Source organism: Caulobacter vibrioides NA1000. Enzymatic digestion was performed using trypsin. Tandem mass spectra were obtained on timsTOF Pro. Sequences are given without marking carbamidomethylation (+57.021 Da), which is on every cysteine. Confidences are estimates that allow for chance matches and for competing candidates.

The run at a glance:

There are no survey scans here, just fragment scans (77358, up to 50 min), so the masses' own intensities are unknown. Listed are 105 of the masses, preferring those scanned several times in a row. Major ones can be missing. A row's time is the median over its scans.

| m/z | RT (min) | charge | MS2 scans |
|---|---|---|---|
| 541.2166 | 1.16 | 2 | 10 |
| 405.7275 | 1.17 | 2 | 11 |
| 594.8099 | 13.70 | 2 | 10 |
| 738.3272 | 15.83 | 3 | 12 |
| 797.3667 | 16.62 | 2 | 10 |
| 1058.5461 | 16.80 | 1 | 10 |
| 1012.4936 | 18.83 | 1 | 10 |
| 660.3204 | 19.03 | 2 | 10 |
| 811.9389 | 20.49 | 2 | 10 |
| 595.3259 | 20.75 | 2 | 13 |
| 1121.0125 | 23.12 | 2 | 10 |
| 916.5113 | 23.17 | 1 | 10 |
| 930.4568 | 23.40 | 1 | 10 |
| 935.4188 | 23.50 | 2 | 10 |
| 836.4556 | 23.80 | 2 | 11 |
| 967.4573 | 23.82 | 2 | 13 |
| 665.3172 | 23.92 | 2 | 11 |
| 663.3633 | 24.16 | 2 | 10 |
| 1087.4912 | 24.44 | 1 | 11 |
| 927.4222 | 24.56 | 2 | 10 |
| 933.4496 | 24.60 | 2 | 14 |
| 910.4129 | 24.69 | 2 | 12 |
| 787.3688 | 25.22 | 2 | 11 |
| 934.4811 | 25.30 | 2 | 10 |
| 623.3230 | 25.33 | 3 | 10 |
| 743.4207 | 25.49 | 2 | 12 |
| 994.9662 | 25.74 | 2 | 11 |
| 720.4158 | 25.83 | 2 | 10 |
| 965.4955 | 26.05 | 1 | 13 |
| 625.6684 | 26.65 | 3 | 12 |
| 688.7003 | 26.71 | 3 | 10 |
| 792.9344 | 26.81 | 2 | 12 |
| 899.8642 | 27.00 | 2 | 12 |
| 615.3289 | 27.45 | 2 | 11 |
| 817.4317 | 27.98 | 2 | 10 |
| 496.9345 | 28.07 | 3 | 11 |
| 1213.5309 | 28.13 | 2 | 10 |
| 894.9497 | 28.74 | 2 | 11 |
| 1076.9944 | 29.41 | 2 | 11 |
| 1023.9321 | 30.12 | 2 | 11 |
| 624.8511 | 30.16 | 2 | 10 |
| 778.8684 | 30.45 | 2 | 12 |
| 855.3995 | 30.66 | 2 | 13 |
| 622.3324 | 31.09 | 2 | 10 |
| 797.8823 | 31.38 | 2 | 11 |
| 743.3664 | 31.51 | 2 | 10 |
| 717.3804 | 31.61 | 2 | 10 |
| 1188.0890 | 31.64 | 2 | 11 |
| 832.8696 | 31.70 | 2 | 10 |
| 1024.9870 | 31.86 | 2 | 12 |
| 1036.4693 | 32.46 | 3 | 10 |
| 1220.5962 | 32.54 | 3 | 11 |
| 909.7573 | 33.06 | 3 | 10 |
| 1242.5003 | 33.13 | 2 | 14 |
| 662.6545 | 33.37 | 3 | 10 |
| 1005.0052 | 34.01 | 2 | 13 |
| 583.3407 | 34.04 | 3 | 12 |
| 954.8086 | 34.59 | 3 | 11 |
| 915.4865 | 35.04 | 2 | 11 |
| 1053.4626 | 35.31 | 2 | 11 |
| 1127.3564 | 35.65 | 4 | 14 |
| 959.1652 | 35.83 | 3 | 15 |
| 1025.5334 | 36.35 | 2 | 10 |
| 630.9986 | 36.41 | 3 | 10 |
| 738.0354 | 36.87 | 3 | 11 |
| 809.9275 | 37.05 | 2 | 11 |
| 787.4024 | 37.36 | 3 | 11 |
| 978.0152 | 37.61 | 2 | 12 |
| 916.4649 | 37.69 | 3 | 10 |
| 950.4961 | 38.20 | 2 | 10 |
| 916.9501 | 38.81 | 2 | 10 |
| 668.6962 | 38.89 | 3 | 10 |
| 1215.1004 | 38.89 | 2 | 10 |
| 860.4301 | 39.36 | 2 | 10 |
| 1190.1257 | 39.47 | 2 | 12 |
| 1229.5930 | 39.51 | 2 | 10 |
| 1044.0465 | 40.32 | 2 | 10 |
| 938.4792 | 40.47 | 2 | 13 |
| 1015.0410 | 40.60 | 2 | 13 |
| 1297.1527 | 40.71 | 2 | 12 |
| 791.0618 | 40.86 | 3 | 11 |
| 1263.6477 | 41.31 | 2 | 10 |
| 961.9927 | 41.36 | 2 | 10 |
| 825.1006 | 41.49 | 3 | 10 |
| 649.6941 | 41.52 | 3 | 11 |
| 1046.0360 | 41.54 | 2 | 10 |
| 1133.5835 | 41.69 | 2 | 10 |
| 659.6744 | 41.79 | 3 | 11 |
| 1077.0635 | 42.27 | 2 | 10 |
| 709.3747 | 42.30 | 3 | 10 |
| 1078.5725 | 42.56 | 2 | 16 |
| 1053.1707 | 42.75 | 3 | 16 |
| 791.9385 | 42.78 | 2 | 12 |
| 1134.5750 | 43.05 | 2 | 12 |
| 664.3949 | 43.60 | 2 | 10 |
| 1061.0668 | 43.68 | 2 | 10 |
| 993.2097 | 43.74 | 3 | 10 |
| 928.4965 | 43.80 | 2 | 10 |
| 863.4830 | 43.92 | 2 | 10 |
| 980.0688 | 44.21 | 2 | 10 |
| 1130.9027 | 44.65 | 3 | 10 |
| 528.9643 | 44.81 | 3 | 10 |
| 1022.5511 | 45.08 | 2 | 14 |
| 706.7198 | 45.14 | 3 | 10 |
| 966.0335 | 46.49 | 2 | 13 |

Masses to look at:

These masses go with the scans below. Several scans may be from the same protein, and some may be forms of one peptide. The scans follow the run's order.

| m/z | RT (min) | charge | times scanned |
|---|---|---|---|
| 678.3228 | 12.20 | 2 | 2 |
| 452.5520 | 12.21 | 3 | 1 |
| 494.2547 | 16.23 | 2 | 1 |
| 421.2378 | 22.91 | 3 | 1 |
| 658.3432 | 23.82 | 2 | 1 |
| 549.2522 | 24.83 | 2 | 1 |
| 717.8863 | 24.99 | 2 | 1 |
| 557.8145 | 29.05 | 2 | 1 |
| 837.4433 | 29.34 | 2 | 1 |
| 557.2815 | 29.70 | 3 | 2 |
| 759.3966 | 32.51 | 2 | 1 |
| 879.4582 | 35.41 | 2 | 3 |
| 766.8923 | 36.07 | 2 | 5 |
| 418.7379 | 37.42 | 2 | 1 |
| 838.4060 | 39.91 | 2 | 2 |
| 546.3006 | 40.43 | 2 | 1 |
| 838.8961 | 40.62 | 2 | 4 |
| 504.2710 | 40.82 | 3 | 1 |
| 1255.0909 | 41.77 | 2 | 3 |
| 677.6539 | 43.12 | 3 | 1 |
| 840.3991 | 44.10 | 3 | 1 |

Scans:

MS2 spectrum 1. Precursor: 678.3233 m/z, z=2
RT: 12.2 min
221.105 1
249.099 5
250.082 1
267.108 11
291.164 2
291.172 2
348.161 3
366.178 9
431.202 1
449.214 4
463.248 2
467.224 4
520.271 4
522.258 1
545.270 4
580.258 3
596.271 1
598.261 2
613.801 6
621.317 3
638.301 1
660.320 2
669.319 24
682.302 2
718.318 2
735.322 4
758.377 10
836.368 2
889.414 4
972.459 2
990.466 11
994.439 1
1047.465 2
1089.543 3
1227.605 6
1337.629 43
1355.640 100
ID: EHVTMHTGTASGK [confident, 99%]
Source protein: Acyl-[acyl-carrier-protein]--UDP-N-acetylglucosamine O-acyltransferase (lpxA, B8GWR1)
What each peak is: b2-H2O 249.10, b2 267.11, y3 291.16, b3-H2O 348.16, b3 366.18, b4-H2O 449.21, y5 463.25, b4 467.22, y6 520.27, y11++ 545.27, b5-H2O 580.26, b5 598.26, y12++ 613.80, y7 621.32, prec-H2O++ 669.32, b6 735.32, y8 758.38, b7 836.37, y9 889.41, y10-H2O 972.46, y10 990.47, b9 994.44, b10-H2O 1047.47, y11 1089.54, prec 1355.64

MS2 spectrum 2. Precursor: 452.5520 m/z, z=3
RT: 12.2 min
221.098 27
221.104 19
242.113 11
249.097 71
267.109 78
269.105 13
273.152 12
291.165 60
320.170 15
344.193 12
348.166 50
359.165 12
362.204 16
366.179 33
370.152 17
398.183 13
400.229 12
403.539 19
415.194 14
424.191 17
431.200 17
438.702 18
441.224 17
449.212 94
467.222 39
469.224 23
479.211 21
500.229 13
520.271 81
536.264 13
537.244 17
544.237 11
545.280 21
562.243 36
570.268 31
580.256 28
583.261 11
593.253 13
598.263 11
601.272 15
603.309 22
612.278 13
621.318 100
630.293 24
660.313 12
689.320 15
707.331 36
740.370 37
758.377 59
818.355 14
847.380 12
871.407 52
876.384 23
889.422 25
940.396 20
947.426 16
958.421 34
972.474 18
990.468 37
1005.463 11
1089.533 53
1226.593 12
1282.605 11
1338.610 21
Same neutral mass as scan 1, in a different charge state and at about the same time. The peaks in common include scan 1's b5, y3, y6, y7, y8, y9, y10 and y11.
ID: EHVTMHTGTASGK [confident, 99%]
Source protein: Acyl-[acyl-carrier-protein]--UDP-N-acetylglucosamine O-acyltransferase (lpxA, B8GWR1)
What each peak is: b2-H2O 249.10, b2 267.11, internal MH 269.11, y3-H2O 273.15, y3 291.17, y4-H2O 344.19, b3-H2O 348.17, b6-H2O++ 359.17, y4 362.20, b3 366.18, internal TMH 370.15, b4-H2O 449.21, b4 467.22, internal HVTM 469.22, y6 520.27, y11-H2O++ 536.26, a5 570.27, b5-H2O 580.26, b5 598.26, y7-H2O 603.31, y7 621.32, y8-H2O 740.37, y8 758.38, b7-H2O 818.36, y9-H2O 871.41, y9 889.42, y10 990.47, y11 1089.53, y12 1226.59

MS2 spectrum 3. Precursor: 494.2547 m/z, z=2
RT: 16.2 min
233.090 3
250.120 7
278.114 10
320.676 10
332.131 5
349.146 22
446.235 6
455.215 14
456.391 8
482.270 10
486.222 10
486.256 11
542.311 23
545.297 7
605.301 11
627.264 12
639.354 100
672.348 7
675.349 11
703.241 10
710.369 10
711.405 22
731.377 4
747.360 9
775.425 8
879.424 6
ID: NYAPAPAQR [probable, 90%]
Source protein: Uncharacterized protein (CCNA_02523, A0A0H3CA02)
What each peak is: a2 250.12, b2 278.11, b3 349.15, y5 542.31, y6 639.35

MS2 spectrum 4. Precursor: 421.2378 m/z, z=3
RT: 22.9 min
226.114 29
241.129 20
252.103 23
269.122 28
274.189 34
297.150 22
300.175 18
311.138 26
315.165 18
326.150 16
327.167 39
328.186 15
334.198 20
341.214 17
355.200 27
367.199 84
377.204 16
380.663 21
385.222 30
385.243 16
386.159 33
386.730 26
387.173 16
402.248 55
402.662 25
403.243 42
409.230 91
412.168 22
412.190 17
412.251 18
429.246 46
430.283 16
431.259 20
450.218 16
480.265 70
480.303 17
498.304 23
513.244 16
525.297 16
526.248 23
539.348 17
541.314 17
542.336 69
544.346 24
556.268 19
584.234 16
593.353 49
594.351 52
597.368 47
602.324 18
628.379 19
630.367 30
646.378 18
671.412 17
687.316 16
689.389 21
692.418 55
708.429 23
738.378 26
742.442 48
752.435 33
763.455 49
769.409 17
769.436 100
ID: LAGEQAVLAHPR [probable, 90%]
Source protein: dTDP-4-dehydrorhamnose reductase (CCNA_03730, A0A0H3CFS1)
What each peak is: y3 409.23, y4 480.27, y5 593.35, y6 692.42, y7 763.46

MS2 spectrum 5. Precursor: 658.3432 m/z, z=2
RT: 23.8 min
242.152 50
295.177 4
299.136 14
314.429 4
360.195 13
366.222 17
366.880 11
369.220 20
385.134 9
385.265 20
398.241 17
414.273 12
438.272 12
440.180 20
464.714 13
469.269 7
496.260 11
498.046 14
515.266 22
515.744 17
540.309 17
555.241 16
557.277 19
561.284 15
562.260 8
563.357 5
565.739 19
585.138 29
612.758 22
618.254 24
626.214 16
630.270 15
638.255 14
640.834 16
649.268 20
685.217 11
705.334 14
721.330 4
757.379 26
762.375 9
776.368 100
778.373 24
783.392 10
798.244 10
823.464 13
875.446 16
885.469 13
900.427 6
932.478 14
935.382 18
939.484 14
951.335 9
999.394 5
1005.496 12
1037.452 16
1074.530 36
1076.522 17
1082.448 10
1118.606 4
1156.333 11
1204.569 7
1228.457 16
ID: LQAAGVPASCSVR [probable, 90%]
Source protein: WecE-family pyridoxal phosphate-dependent enzyme (CCNA_03291, A0A0H3CCR7)
What each peak is: b2 242.15, b3-H2O 295.18, b6 540.31, y7 776.37, y8 875.45, y9 932.48, y11 1074.53

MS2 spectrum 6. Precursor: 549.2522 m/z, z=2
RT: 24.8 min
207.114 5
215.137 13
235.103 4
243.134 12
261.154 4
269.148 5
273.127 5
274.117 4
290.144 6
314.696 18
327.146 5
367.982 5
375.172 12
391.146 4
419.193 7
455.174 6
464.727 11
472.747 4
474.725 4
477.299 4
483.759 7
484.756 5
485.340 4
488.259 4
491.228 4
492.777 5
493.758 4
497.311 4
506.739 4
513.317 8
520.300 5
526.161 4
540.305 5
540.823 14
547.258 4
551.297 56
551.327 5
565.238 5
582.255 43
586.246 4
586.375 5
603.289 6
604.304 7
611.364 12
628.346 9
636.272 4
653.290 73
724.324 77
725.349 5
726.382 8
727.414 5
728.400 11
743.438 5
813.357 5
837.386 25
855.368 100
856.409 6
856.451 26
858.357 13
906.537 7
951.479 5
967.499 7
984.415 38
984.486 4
ID: IEMAAYEDR [confident, 99%]
Source protein: histidine kinase (kdpD, A0A0H3C8H5)
What each peak is: a2 215.14, b2 243.13, y2 290.14, y5++ 327.15, y3 419.19, y4 582.26, y5-NH3 636.27, y5 653.29, y6 724.32, y7 855.37, y8 984.42
Looks chimeric with: LQEVDAPAVR, charge 2, m/z 549.30; its peaks: y5 513.32, y6 628.35, y7 727.41, y8 856.45

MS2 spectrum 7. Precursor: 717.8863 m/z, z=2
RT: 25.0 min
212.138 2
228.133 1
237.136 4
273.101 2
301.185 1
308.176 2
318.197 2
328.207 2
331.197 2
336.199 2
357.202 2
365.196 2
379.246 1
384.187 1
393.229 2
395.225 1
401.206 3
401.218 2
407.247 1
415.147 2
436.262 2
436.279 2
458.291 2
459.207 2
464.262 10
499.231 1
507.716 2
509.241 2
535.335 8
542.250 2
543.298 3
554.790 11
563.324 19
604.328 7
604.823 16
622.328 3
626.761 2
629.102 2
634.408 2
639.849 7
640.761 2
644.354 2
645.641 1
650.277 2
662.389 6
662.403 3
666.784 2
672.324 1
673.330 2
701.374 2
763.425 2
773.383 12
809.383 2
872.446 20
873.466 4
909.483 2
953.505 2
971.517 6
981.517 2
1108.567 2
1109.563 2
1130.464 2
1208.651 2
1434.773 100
ID: GVAVHVVTEAAPER [confident, 99%]
Source protein: histidine kinase (kdpD, A0A0H3C8H5)
What each peak is: b3 228.13, y3-NH3 384.19, internal VTEA 401.21, y3 401.22, b5 464.26, a6 535.34, y5 543.30, y10++ 554.79, b6 563.32, y11++ 604.33, a7 634.41, y12++ 639.85, b7 662.40, y6 672.32, y7 773.38, y8 872.45, y9-H2O 953.51, y9 971.52, y10 1108.57, y10 isotope 1109.56, prec 1434.77

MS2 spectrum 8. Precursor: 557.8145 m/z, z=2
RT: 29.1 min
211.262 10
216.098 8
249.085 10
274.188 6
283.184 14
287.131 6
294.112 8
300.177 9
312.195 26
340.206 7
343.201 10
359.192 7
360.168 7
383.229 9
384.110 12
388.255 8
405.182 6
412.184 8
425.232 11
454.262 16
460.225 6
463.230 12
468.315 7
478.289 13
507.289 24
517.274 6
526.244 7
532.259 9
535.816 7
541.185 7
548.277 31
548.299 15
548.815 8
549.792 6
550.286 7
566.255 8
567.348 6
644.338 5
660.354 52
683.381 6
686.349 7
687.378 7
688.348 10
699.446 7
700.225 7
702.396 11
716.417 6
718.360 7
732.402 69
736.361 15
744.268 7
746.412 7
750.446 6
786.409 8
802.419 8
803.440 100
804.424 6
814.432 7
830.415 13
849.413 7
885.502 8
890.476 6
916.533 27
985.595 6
ID: TPLAALSAQSR [confident, 99%]
Source protein: histidine kinase (CCNA_01363, A0A0H3C7R0)
What each peak is: internal QS 216.10, b3 312.20, b4 383.23, b5 454.26, y10++ 507.29, y5 548.28, prec-H2O++ 548.82, b6 567.35, y6-NH3 644.34, y7 732.40, y8-NH3 786.41, y8 803.44, y9 916.53

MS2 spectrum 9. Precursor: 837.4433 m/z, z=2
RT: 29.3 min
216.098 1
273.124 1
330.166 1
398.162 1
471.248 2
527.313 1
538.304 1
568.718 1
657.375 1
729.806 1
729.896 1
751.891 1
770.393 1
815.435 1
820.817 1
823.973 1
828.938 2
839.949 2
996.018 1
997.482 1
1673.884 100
ID: SQLAAEAVETETLRR [possible, 60%]
Source protein: histidine kinase (kdpD, A0A0H3C8H5), if the peptide is right
What each peak is: b2 216.10, b5 471.25, y5-NH3 657.38, y13++ 729.90, b8 770.39, prec-NH3++ 828.94, prec 1673.88

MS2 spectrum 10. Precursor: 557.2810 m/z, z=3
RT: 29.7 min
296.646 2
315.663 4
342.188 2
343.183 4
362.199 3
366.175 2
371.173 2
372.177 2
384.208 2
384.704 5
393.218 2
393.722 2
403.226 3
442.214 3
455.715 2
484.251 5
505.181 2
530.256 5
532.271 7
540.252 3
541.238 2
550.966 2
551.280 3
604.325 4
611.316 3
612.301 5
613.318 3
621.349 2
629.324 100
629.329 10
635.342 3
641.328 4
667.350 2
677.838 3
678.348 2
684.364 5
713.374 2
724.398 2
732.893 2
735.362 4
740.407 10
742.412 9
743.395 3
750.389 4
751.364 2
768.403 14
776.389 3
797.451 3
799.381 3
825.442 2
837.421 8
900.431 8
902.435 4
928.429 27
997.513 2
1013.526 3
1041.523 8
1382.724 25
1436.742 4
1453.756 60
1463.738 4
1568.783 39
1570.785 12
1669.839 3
ID: TDANRPLCLPEREV [confident, 99%]
Source protein: Acyl-[acyl-carrier-protein]--UDP-N-acetylglucosamine O-acyltransferase (lpxA, B8GWR1)
What each peak is: internal ANR 342.19, internal PLC 371.17, b7++ 384.70, y3 403.23, b8-H2O++ 455.72, y4 532.27, b5-H2O 540.25, b5-NH3 541.24, prec-H2O+++ 551.28, y5-H2O 611.32, y5-NH3 612.30, y5 629.32, y6-H2O 724.40, a7 740.41, y6 742.41, b7-H2O 750.39, b7-NH3 751.36, b7 768.40, y13-NH3++ 776.39, a8 900.43, y7 902.44, b8 928.43, y8-H2O 997.51, b9 1041.52, y11 1382.72, y12-NH3 1436.74, y12 1453.76, y13 1568.78, prec 1669.84

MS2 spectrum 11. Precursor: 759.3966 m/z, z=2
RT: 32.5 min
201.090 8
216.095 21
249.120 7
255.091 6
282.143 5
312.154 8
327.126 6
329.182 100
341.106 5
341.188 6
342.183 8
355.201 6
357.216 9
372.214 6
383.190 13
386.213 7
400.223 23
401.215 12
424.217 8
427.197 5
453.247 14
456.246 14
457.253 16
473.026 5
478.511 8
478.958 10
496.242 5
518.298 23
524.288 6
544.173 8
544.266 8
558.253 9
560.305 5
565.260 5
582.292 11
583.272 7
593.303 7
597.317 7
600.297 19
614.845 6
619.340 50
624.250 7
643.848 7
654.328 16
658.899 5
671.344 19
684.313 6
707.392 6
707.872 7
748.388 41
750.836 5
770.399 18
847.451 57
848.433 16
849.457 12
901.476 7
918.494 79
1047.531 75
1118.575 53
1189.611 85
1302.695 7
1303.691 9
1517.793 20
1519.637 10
ID: SQLAAEAVETETLR [confident, 99%]
Source protein: histidine kinase (kdpD, A0A0H3C8H5)
What each peak is: internal AE 201.09, b2 216.10, b3-NH3 312.15, b3 329.18, b4-NH3 383.19, b4 400.22, b5-H2O 453.25, y4 518.30, b6-H2O 582.29, b6-NH3 583.27, b6 600.30, y5 619.34, b7 671.34, y6 748.39, b8 770.40, y7 847.45, y8-NH3 901.48, y8 918.49, y9 1047.53, y10 1118.58, y11 1189.61, y12 1302.70, y12 isotope 1303.69, prec 1517.79

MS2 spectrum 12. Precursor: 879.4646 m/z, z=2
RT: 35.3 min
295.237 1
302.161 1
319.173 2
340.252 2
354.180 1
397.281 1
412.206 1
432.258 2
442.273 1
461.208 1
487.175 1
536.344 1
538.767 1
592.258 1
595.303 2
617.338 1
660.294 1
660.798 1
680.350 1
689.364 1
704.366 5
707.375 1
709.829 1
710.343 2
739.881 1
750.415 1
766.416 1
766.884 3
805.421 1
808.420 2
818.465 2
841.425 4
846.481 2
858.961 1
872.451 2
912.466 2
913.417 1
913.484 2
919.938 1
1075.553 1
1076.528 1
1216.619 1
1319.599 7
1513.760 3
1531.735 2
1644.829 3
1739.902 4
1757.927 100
ID: ILLVDEYAHSNAIGSR [confident, 99%]
Source protein: histidine kinase (kdpD, A0A0H3C8H5)
What each peak is: y3 319.17, y8-H2O++ 412.21, y4 432.26, b5-H2O 536.34, y6 617.34, y12++ 660.29, y12++ isotope 660.80, y7 704.37, y13++ 709.83, b14-H2O++ 739.88, y8 841.43, y9 912.47, y12 1319.60, y14-H2O 1513.76, y14 1531.74, y15 1644.83

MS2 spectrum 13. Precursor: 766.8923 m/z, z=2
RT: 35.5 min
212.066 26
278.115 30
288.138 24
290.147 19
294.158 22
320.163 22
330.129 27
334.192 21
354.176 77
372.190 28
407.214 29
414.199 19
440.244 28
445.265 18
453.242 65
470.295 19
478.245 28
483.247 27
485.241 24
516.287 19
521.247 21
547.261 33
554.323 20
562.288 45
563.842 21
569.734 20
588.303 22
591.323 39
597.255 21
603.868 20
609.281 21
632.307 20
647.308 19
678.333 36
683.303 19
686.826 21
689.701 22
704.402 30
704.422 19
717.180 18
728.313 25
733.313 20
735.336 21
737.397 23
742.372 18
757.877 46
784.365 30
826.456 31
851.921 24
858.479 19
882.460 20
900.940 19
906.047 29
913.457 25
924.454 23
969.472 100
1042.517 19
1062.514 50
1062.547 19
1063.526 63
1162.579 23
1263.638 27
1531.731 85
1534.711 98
ID: AAQTVDDQLIATMR [probable, 90%]
Source protein: histidine kinase (kdpD, A0A0H3C8H5)
What each peak is: internal VDD 330.13, b4-H2O 354.18, b4 372.19, y3 407.21, b5-H2O 453.24, y4 478.25, y5 591.32, b7-H2O 683.30, y6 704.42, prec-H2O++ 757.88, b9-H2O 924.45, y9 1062.51, y9 isotope 1063.53

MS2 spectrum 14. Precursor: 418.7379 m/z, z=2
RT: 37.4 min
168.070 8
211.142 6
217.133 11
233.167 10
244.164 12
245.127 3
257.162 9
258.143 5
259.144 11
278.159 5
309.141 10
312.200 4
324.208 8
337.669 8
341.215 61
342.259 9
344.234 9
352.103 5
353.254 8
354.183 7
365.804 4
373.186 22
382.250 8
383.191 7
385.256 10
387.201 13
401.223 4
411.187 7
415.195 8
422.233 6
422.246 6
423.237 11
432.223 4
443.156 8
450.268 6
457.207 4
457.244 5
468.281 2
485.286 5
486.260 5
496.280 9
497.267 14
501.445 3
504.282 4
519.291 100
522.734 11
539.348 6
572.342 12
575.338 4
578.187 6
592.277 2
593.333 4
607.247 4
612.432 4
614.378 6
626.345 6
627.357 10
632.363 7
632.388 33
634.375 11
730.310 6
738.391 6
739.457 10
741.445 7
ID: GFLPFQK [probable, 85%]
Source protein: Acetyltransferase domain protein (CCNA_01302, A0A0H3C680)
What each peak is: y2-H2O 257.16, y2-NH3 258.14, internal PFQ 373.19, y3 422.25, y4 519.29, y5 632.39

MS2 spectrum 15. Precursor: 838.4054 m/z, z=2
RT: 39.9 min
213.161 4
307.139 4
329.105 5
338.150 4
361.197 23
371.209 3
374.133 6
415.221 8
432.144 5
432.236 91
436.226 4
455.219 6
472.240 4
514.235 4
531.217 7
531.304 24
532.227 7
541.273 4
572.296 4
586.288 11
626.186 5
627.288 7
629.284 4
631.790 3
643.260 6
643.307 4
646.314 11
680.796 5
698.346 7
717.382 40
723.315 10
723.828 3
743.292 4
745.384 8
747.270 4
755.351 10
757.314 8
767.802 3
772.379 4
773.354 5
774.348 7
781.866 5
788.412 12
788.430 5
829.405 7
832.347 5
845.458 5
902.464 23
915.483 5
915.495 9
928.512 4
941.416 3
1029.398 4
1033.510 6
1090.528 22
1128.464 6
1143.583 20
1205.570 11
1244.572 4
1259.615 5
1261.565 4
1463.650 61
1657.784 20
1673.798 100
ID: IVSDGNGMNAWVAWR [confident, 99%]
Source protein: Lysozyme C (LYZ, P00698, Gallus gallus), a common contaminant
What each peak is: b2 213.16, y2 361.20, internal SDGN 374.13, b4 415.22, y3 432.24, b5 472.24, y4 531.30, b6 586.29, b7 643.31, y5 717.38, y13-H2O++ 723.32, y13-NH3++ 723.83, b8-NH3 757.31, y14-NH3++ 773.35, b8 774.35, y14++ 781.87, y6 788.41, prec-H2O++ 829.41, y7 902.46, b10-H2O 941.42, y8 1033.51, y9 1090.53, b11-NH3 1128.46, b12 1244.57, y13 1463.65
Looks chimeric with: MGVAGDPMAVVDDQLR, charge 2, m/z 837.41; its peaks: y5 646.31, y6 745.38, y8 915.50, y10 1143.58

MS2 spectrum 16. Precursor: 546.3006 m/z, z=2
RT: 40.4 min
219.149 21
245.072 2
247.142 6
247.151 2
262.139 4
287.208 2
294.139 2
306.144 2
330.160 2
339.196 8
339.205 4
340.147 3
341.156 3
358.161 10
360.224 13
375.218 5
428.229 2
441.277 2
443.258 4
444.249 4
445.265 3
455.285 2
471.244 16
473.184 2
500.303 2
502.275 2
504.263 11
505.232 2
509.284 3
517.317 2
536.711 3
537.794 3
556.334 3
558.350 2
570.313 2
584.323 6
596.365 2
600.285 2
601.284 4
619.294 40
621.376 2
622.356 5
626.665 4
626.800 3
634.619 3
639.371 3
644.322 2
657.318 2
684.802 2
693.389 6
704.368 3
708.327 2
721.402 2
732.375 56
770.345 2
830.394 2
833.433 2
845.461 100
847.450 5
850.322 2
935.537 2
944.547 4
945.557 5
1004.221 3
ID: VFLGM[Oxidation]APGVGK [probable, 85%]
Source protein: histidine kinase (kdpD, A0A0H3C8H5)
What each peak is: a2 219.15, b2 247.14, b3 360.22, prec-NH3++ 537.79, b7 732.38, y9 845.46

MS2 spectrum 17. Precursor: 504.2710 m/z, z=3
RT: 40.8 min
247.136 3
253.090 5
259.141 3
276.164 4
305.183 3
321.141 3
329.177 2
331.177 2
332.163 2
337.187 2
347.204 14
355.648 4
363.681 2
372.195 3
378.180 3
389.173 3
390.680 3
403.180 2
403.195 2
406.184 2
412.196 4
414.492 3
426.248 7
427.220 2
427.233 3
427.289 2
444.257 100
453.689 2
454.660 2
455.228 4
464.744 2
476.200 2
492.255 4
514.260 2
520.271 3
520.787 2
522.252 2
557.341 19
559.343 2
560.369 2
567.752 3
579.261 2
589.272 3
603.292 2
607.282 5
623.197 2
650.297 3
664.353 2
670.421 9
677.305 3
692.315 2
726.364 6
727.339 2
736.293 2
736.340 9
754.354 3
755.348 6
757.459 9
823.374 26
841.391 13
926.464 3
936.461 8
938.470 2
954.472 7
ID: DHGPLSFSLLPATR [confident, 99%]
Source protein: Acetyltransferase domain protein (CCNA_01302, A0A0H3C680)
What each peak is: b2 253.09, y2-NH3 259.14, y2 276.16, y3 347.20, b8-H2O++ 412.20, y4-H2O 426.25, y4-NH3 427.23, y4 444.26, y5 557.34, b6-H2O 589.27, b6 607.28, y6 670.42, b7-H2O 736.34, b7 754.35, y7 757.46, b8-H2O 823.37, b8 841.39, b9-H2O 936.46, b9 954.47

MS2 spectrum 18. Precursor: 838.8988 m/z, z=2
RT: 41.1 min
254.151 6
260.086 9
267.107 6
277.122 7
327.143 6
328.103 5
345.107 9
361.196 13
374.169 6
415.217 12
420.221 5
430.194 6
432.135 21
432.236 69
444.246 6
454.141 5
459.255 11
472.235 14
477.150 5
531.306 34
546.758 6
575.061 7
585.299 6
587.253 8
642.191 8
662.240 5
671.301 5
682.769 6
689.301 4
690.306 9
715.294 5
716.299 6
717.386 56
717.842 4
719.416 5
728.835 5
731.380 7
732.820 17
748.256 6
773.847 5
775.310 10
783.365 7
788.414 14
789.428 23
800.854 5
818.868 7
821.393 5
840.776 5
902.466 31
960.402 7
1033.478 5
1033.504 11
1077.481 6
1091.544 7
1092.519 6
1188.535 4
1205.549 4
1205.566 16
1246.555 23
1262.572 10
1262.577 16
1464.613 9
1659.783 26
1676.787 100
Compared with scan 15, this peptide measures about 0.99 Da heavier. The peaks in common include scan 15's b5, y2, y3, y4, y5, y6, y7 and y8. Shifted by that mass: scan 15's y13 to 1464.61.
ID: IVSDGN[Deamidated]GMNAWVAWR [probable, 95%]
Source protein: Lysozyme C (LYZ, P00698, Gallus gallus), a common contaminant
What each peak is: internal SDG 260.09, y2 361.20, b4 415.22, y3 432.24, a5 444.25, b5 472.24, y4 531.31, y12++ 689.30, y5 717.39, y13++ 732.82, y14-NH3++ 773.85, y6 788.41, y7 902.47, b10 960.40, y8 1033.50, y10-NH3 1188.54, y10 1205.55, y11 1262.57, y13 1464.61, prec 1676.79

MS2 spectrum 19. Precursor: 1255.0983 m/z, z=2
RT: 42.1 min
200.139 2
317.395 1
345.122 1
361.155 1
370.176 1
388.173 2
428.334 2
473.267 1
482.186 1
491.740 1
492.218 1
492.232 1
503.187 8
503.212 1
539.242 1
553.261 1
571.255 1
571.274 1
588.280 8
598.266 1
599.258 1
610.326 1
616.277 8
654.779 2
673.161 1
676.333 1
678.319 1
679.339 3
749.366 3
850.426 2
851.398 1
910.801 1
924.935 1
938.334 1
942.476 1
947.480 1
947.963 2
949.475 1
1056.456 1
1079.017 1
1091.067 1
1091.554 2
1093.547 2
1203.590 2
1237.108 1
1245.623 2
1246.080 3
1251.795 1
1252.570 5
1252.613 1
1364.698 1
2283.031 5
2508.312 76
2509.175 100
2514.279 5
ID: NLCN[Deamidated]IPCSALLSSDITASVNCAK [possible, 55%]; alternatively N[Deamidated]LCNIPCSALLSSDITASVNCAK [unlikely, 30%]
Source protein: Lysozyme C (LYZ, P00698, Gallus gallus), a common contaminant
What each peak is (top candidate): a2 200.14, y3-NH3 361.16, b3 388.17, y4 492.22, b4 503.19, a5 588.28, b5-H2O 598.27, b5-NH3 599.26, b5 616.28, y6 678.32, y7 749.37, prec-H2O++ 1246.08, y12 1252.57

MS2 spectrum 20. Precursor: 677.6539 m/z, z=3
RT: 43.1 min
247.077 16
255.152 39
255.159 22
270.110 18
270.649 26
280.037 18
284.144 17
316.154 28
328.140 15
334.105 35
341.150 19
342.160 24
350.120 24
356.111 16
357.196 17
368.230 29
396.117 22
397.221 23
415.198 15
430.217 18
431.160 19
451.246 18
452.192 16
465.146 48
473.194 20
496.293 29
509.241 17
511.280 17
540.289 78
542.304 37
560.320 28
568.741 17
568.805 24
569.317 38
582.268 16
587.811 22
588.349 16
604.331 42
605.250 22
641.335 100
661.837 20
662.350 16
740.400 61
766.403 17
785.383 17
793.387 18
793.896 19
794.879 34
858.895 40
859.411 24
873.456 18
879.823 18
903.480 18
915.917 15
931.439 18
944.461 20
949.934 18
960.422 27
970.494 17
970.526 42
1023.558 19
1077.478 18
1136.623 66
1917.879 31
ID: LSDMMMDAPWIVTHVER [confident, 99%]
Source protein: histidine kinase (kdpD, A0A0H3C8H5)
What each peak is: y4++ 270.65, b3 316.15, internal SDM 334.11, internal PWI 397.22, internal SDMM 465.15, internal PWIV 496.29, y8-H2O++ 511.28, y4 540.29, y9++ 568.81, y10++ 604.33, y5 641.34, y11++ 661.84, y6 740.40, y15++ 915.92, y9 1136.62, y16 1917.88

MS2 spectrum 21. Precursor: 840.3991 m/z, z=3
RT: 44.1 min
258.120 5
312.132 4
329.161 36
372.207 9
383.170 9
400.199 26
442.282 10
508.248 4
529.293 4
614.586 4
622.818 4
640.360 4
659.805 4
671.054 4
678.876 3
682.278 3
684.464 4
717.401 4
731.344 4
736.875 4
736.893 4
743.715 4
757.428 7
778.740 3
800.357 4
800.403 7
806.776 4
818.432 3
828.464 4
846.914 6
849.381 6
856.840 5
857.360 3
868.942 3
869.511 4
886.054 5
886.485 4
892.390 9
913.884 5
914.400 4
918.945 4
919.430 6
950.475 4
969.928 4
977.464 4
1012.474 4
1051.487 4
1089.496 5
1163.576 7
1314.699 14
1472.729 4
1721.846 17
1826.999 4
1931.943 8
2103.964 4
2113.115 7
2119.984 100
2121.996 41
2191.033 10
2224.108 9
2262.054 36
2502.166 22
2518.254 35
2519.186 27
ID: WAAAPADDPAFGLFHFANAGETSR [probable, 90%]
Source protein: dTDP-4-dehydrorhamnose reductase (CCNA_03730, A0A0H3CFS1)
What each peak is: b2 258.12, b3 329.16, b4 400.20, y17++ 918.95, b19-NH3++ 977.46, y20-H2O++ 1051.49, y10 1089.50, y16 1721.85, y20 2119.98, y21 2191.03, y22 2262.05, prec 2519.19

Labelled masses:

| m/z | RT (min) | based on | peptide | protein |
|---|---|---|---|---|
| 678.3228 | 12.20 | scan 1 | EHVTMHTGTASGK | lpxA |
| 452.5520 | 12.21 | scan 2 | EHVTMHTGTASGK | lpxA |
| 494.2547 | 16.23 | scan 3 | NYAPAPAQR | Uncharacterized protein (A0A0H3CA02) |
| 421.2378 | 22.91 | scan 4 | LAGEQAVLAHPR | dTDP-4-dehydrorhamnose reductase (A0A0H3CFS1) |
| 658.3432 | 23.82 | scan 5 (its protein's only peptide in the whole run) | LQAAGVPASCSVR | WecE-family pyridoxal phosphate-dependent enzyme (A0A0H3CCR7) (rests on one peptide) |
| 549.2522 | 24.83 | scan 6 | IEMAAYEDR | kdpD |
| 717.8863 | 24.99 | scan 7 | GVAVHVVTEAAPER | kdpD |
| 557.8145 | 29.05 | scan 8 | TPLAALSAQSR | histidine kinase (A0A0H3C7R0) |
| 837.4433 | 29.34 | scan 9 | SQLAAEAVETETLRR (uncertain) | kdpD, if the peptide is right |
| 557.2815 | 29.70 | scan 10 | TDANRPLCLPEREV | lpxA |
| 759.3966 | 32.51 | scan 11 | SQLAAEAVETETLR | kdpD |
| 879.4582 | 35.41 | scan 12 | ILLVDEYAHSNAIGSR | kdpD |
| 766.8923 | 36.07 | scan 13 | AAQTVDDQLIATMR | kdpD |
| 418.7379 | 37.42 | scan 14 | GFLPFQK | Acetyltransferase domain protein (A0A0H3C680) |
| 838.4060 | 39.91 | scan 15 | IVSDGNGMNAWVAWR | LYZ of Gallus gallus, a contaminant |
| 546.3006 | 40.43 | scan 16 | VFLGM[Oxidation]APGVGK | kdpD |
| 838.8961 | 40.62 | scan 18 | IVSDGN[Deamidated]GMNAWVAWR | LYZ of Gallus gallus, a contaminant |
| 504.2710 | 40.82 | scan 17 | DHGPLSFSLLPATR | Acetyltransferase domain protein (A0A0H3C680) |
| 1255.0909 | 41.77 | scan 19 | NLCN[Deamidated]IPCSALLSSDITASVNCAK (site uncertain) | LYZ of Gallus gallus, a contaminant |
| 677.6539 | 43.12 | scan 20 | LSDMMMDAPWIVTHVER | kdpD |
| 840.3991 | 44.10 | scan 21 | WAAAPADDPAFGLFHFANAGETSR | dTDP-4-dehydrorhamnose reductase (A0A0H3CFS1) |

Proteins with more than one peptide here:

- Scans 1, 2 and 10: 2 peptides of Acyl-[acyl-carrier-protein]--UDP-N-acetylglucosamine O-acyltransferase (lpxA, B8GWR1). These scans cover residues 89-101 and 250-263 of its 263 residues.
- Scans 4 and 21: 2 peptides of dTDP-4-dehydrorhamnose reductase (CCNA_03730, A0A0H3CFS1). These scans cover residues 129-140 and 198-221 of its 293 residues.
- Scans 6, 7, 11, 12, 13, 16 and 20: 7 peptides of histidine kinase (kdpD, A0A0H3C8H5). These scans cover residues 28-38, 106-121, 227-240, 274-290, 370-383, 642-655 and 798-806 of its 892 residues. Scan 9 may belong here too.
- Scans 14 and 17: 2 peptides of Acetyltransferase domain protein (CCNA_01302, A0A0H3C680). These scans cover residues 67-73 and 167-180 of its 382 residues.
- Scans 15, 18 and 19: 2 peptides of Lysozyme C (LYZ, P00698, Gallus gallus), a common contaminant. These scans cover residues 92-114 and 116-130 of its 147 residues.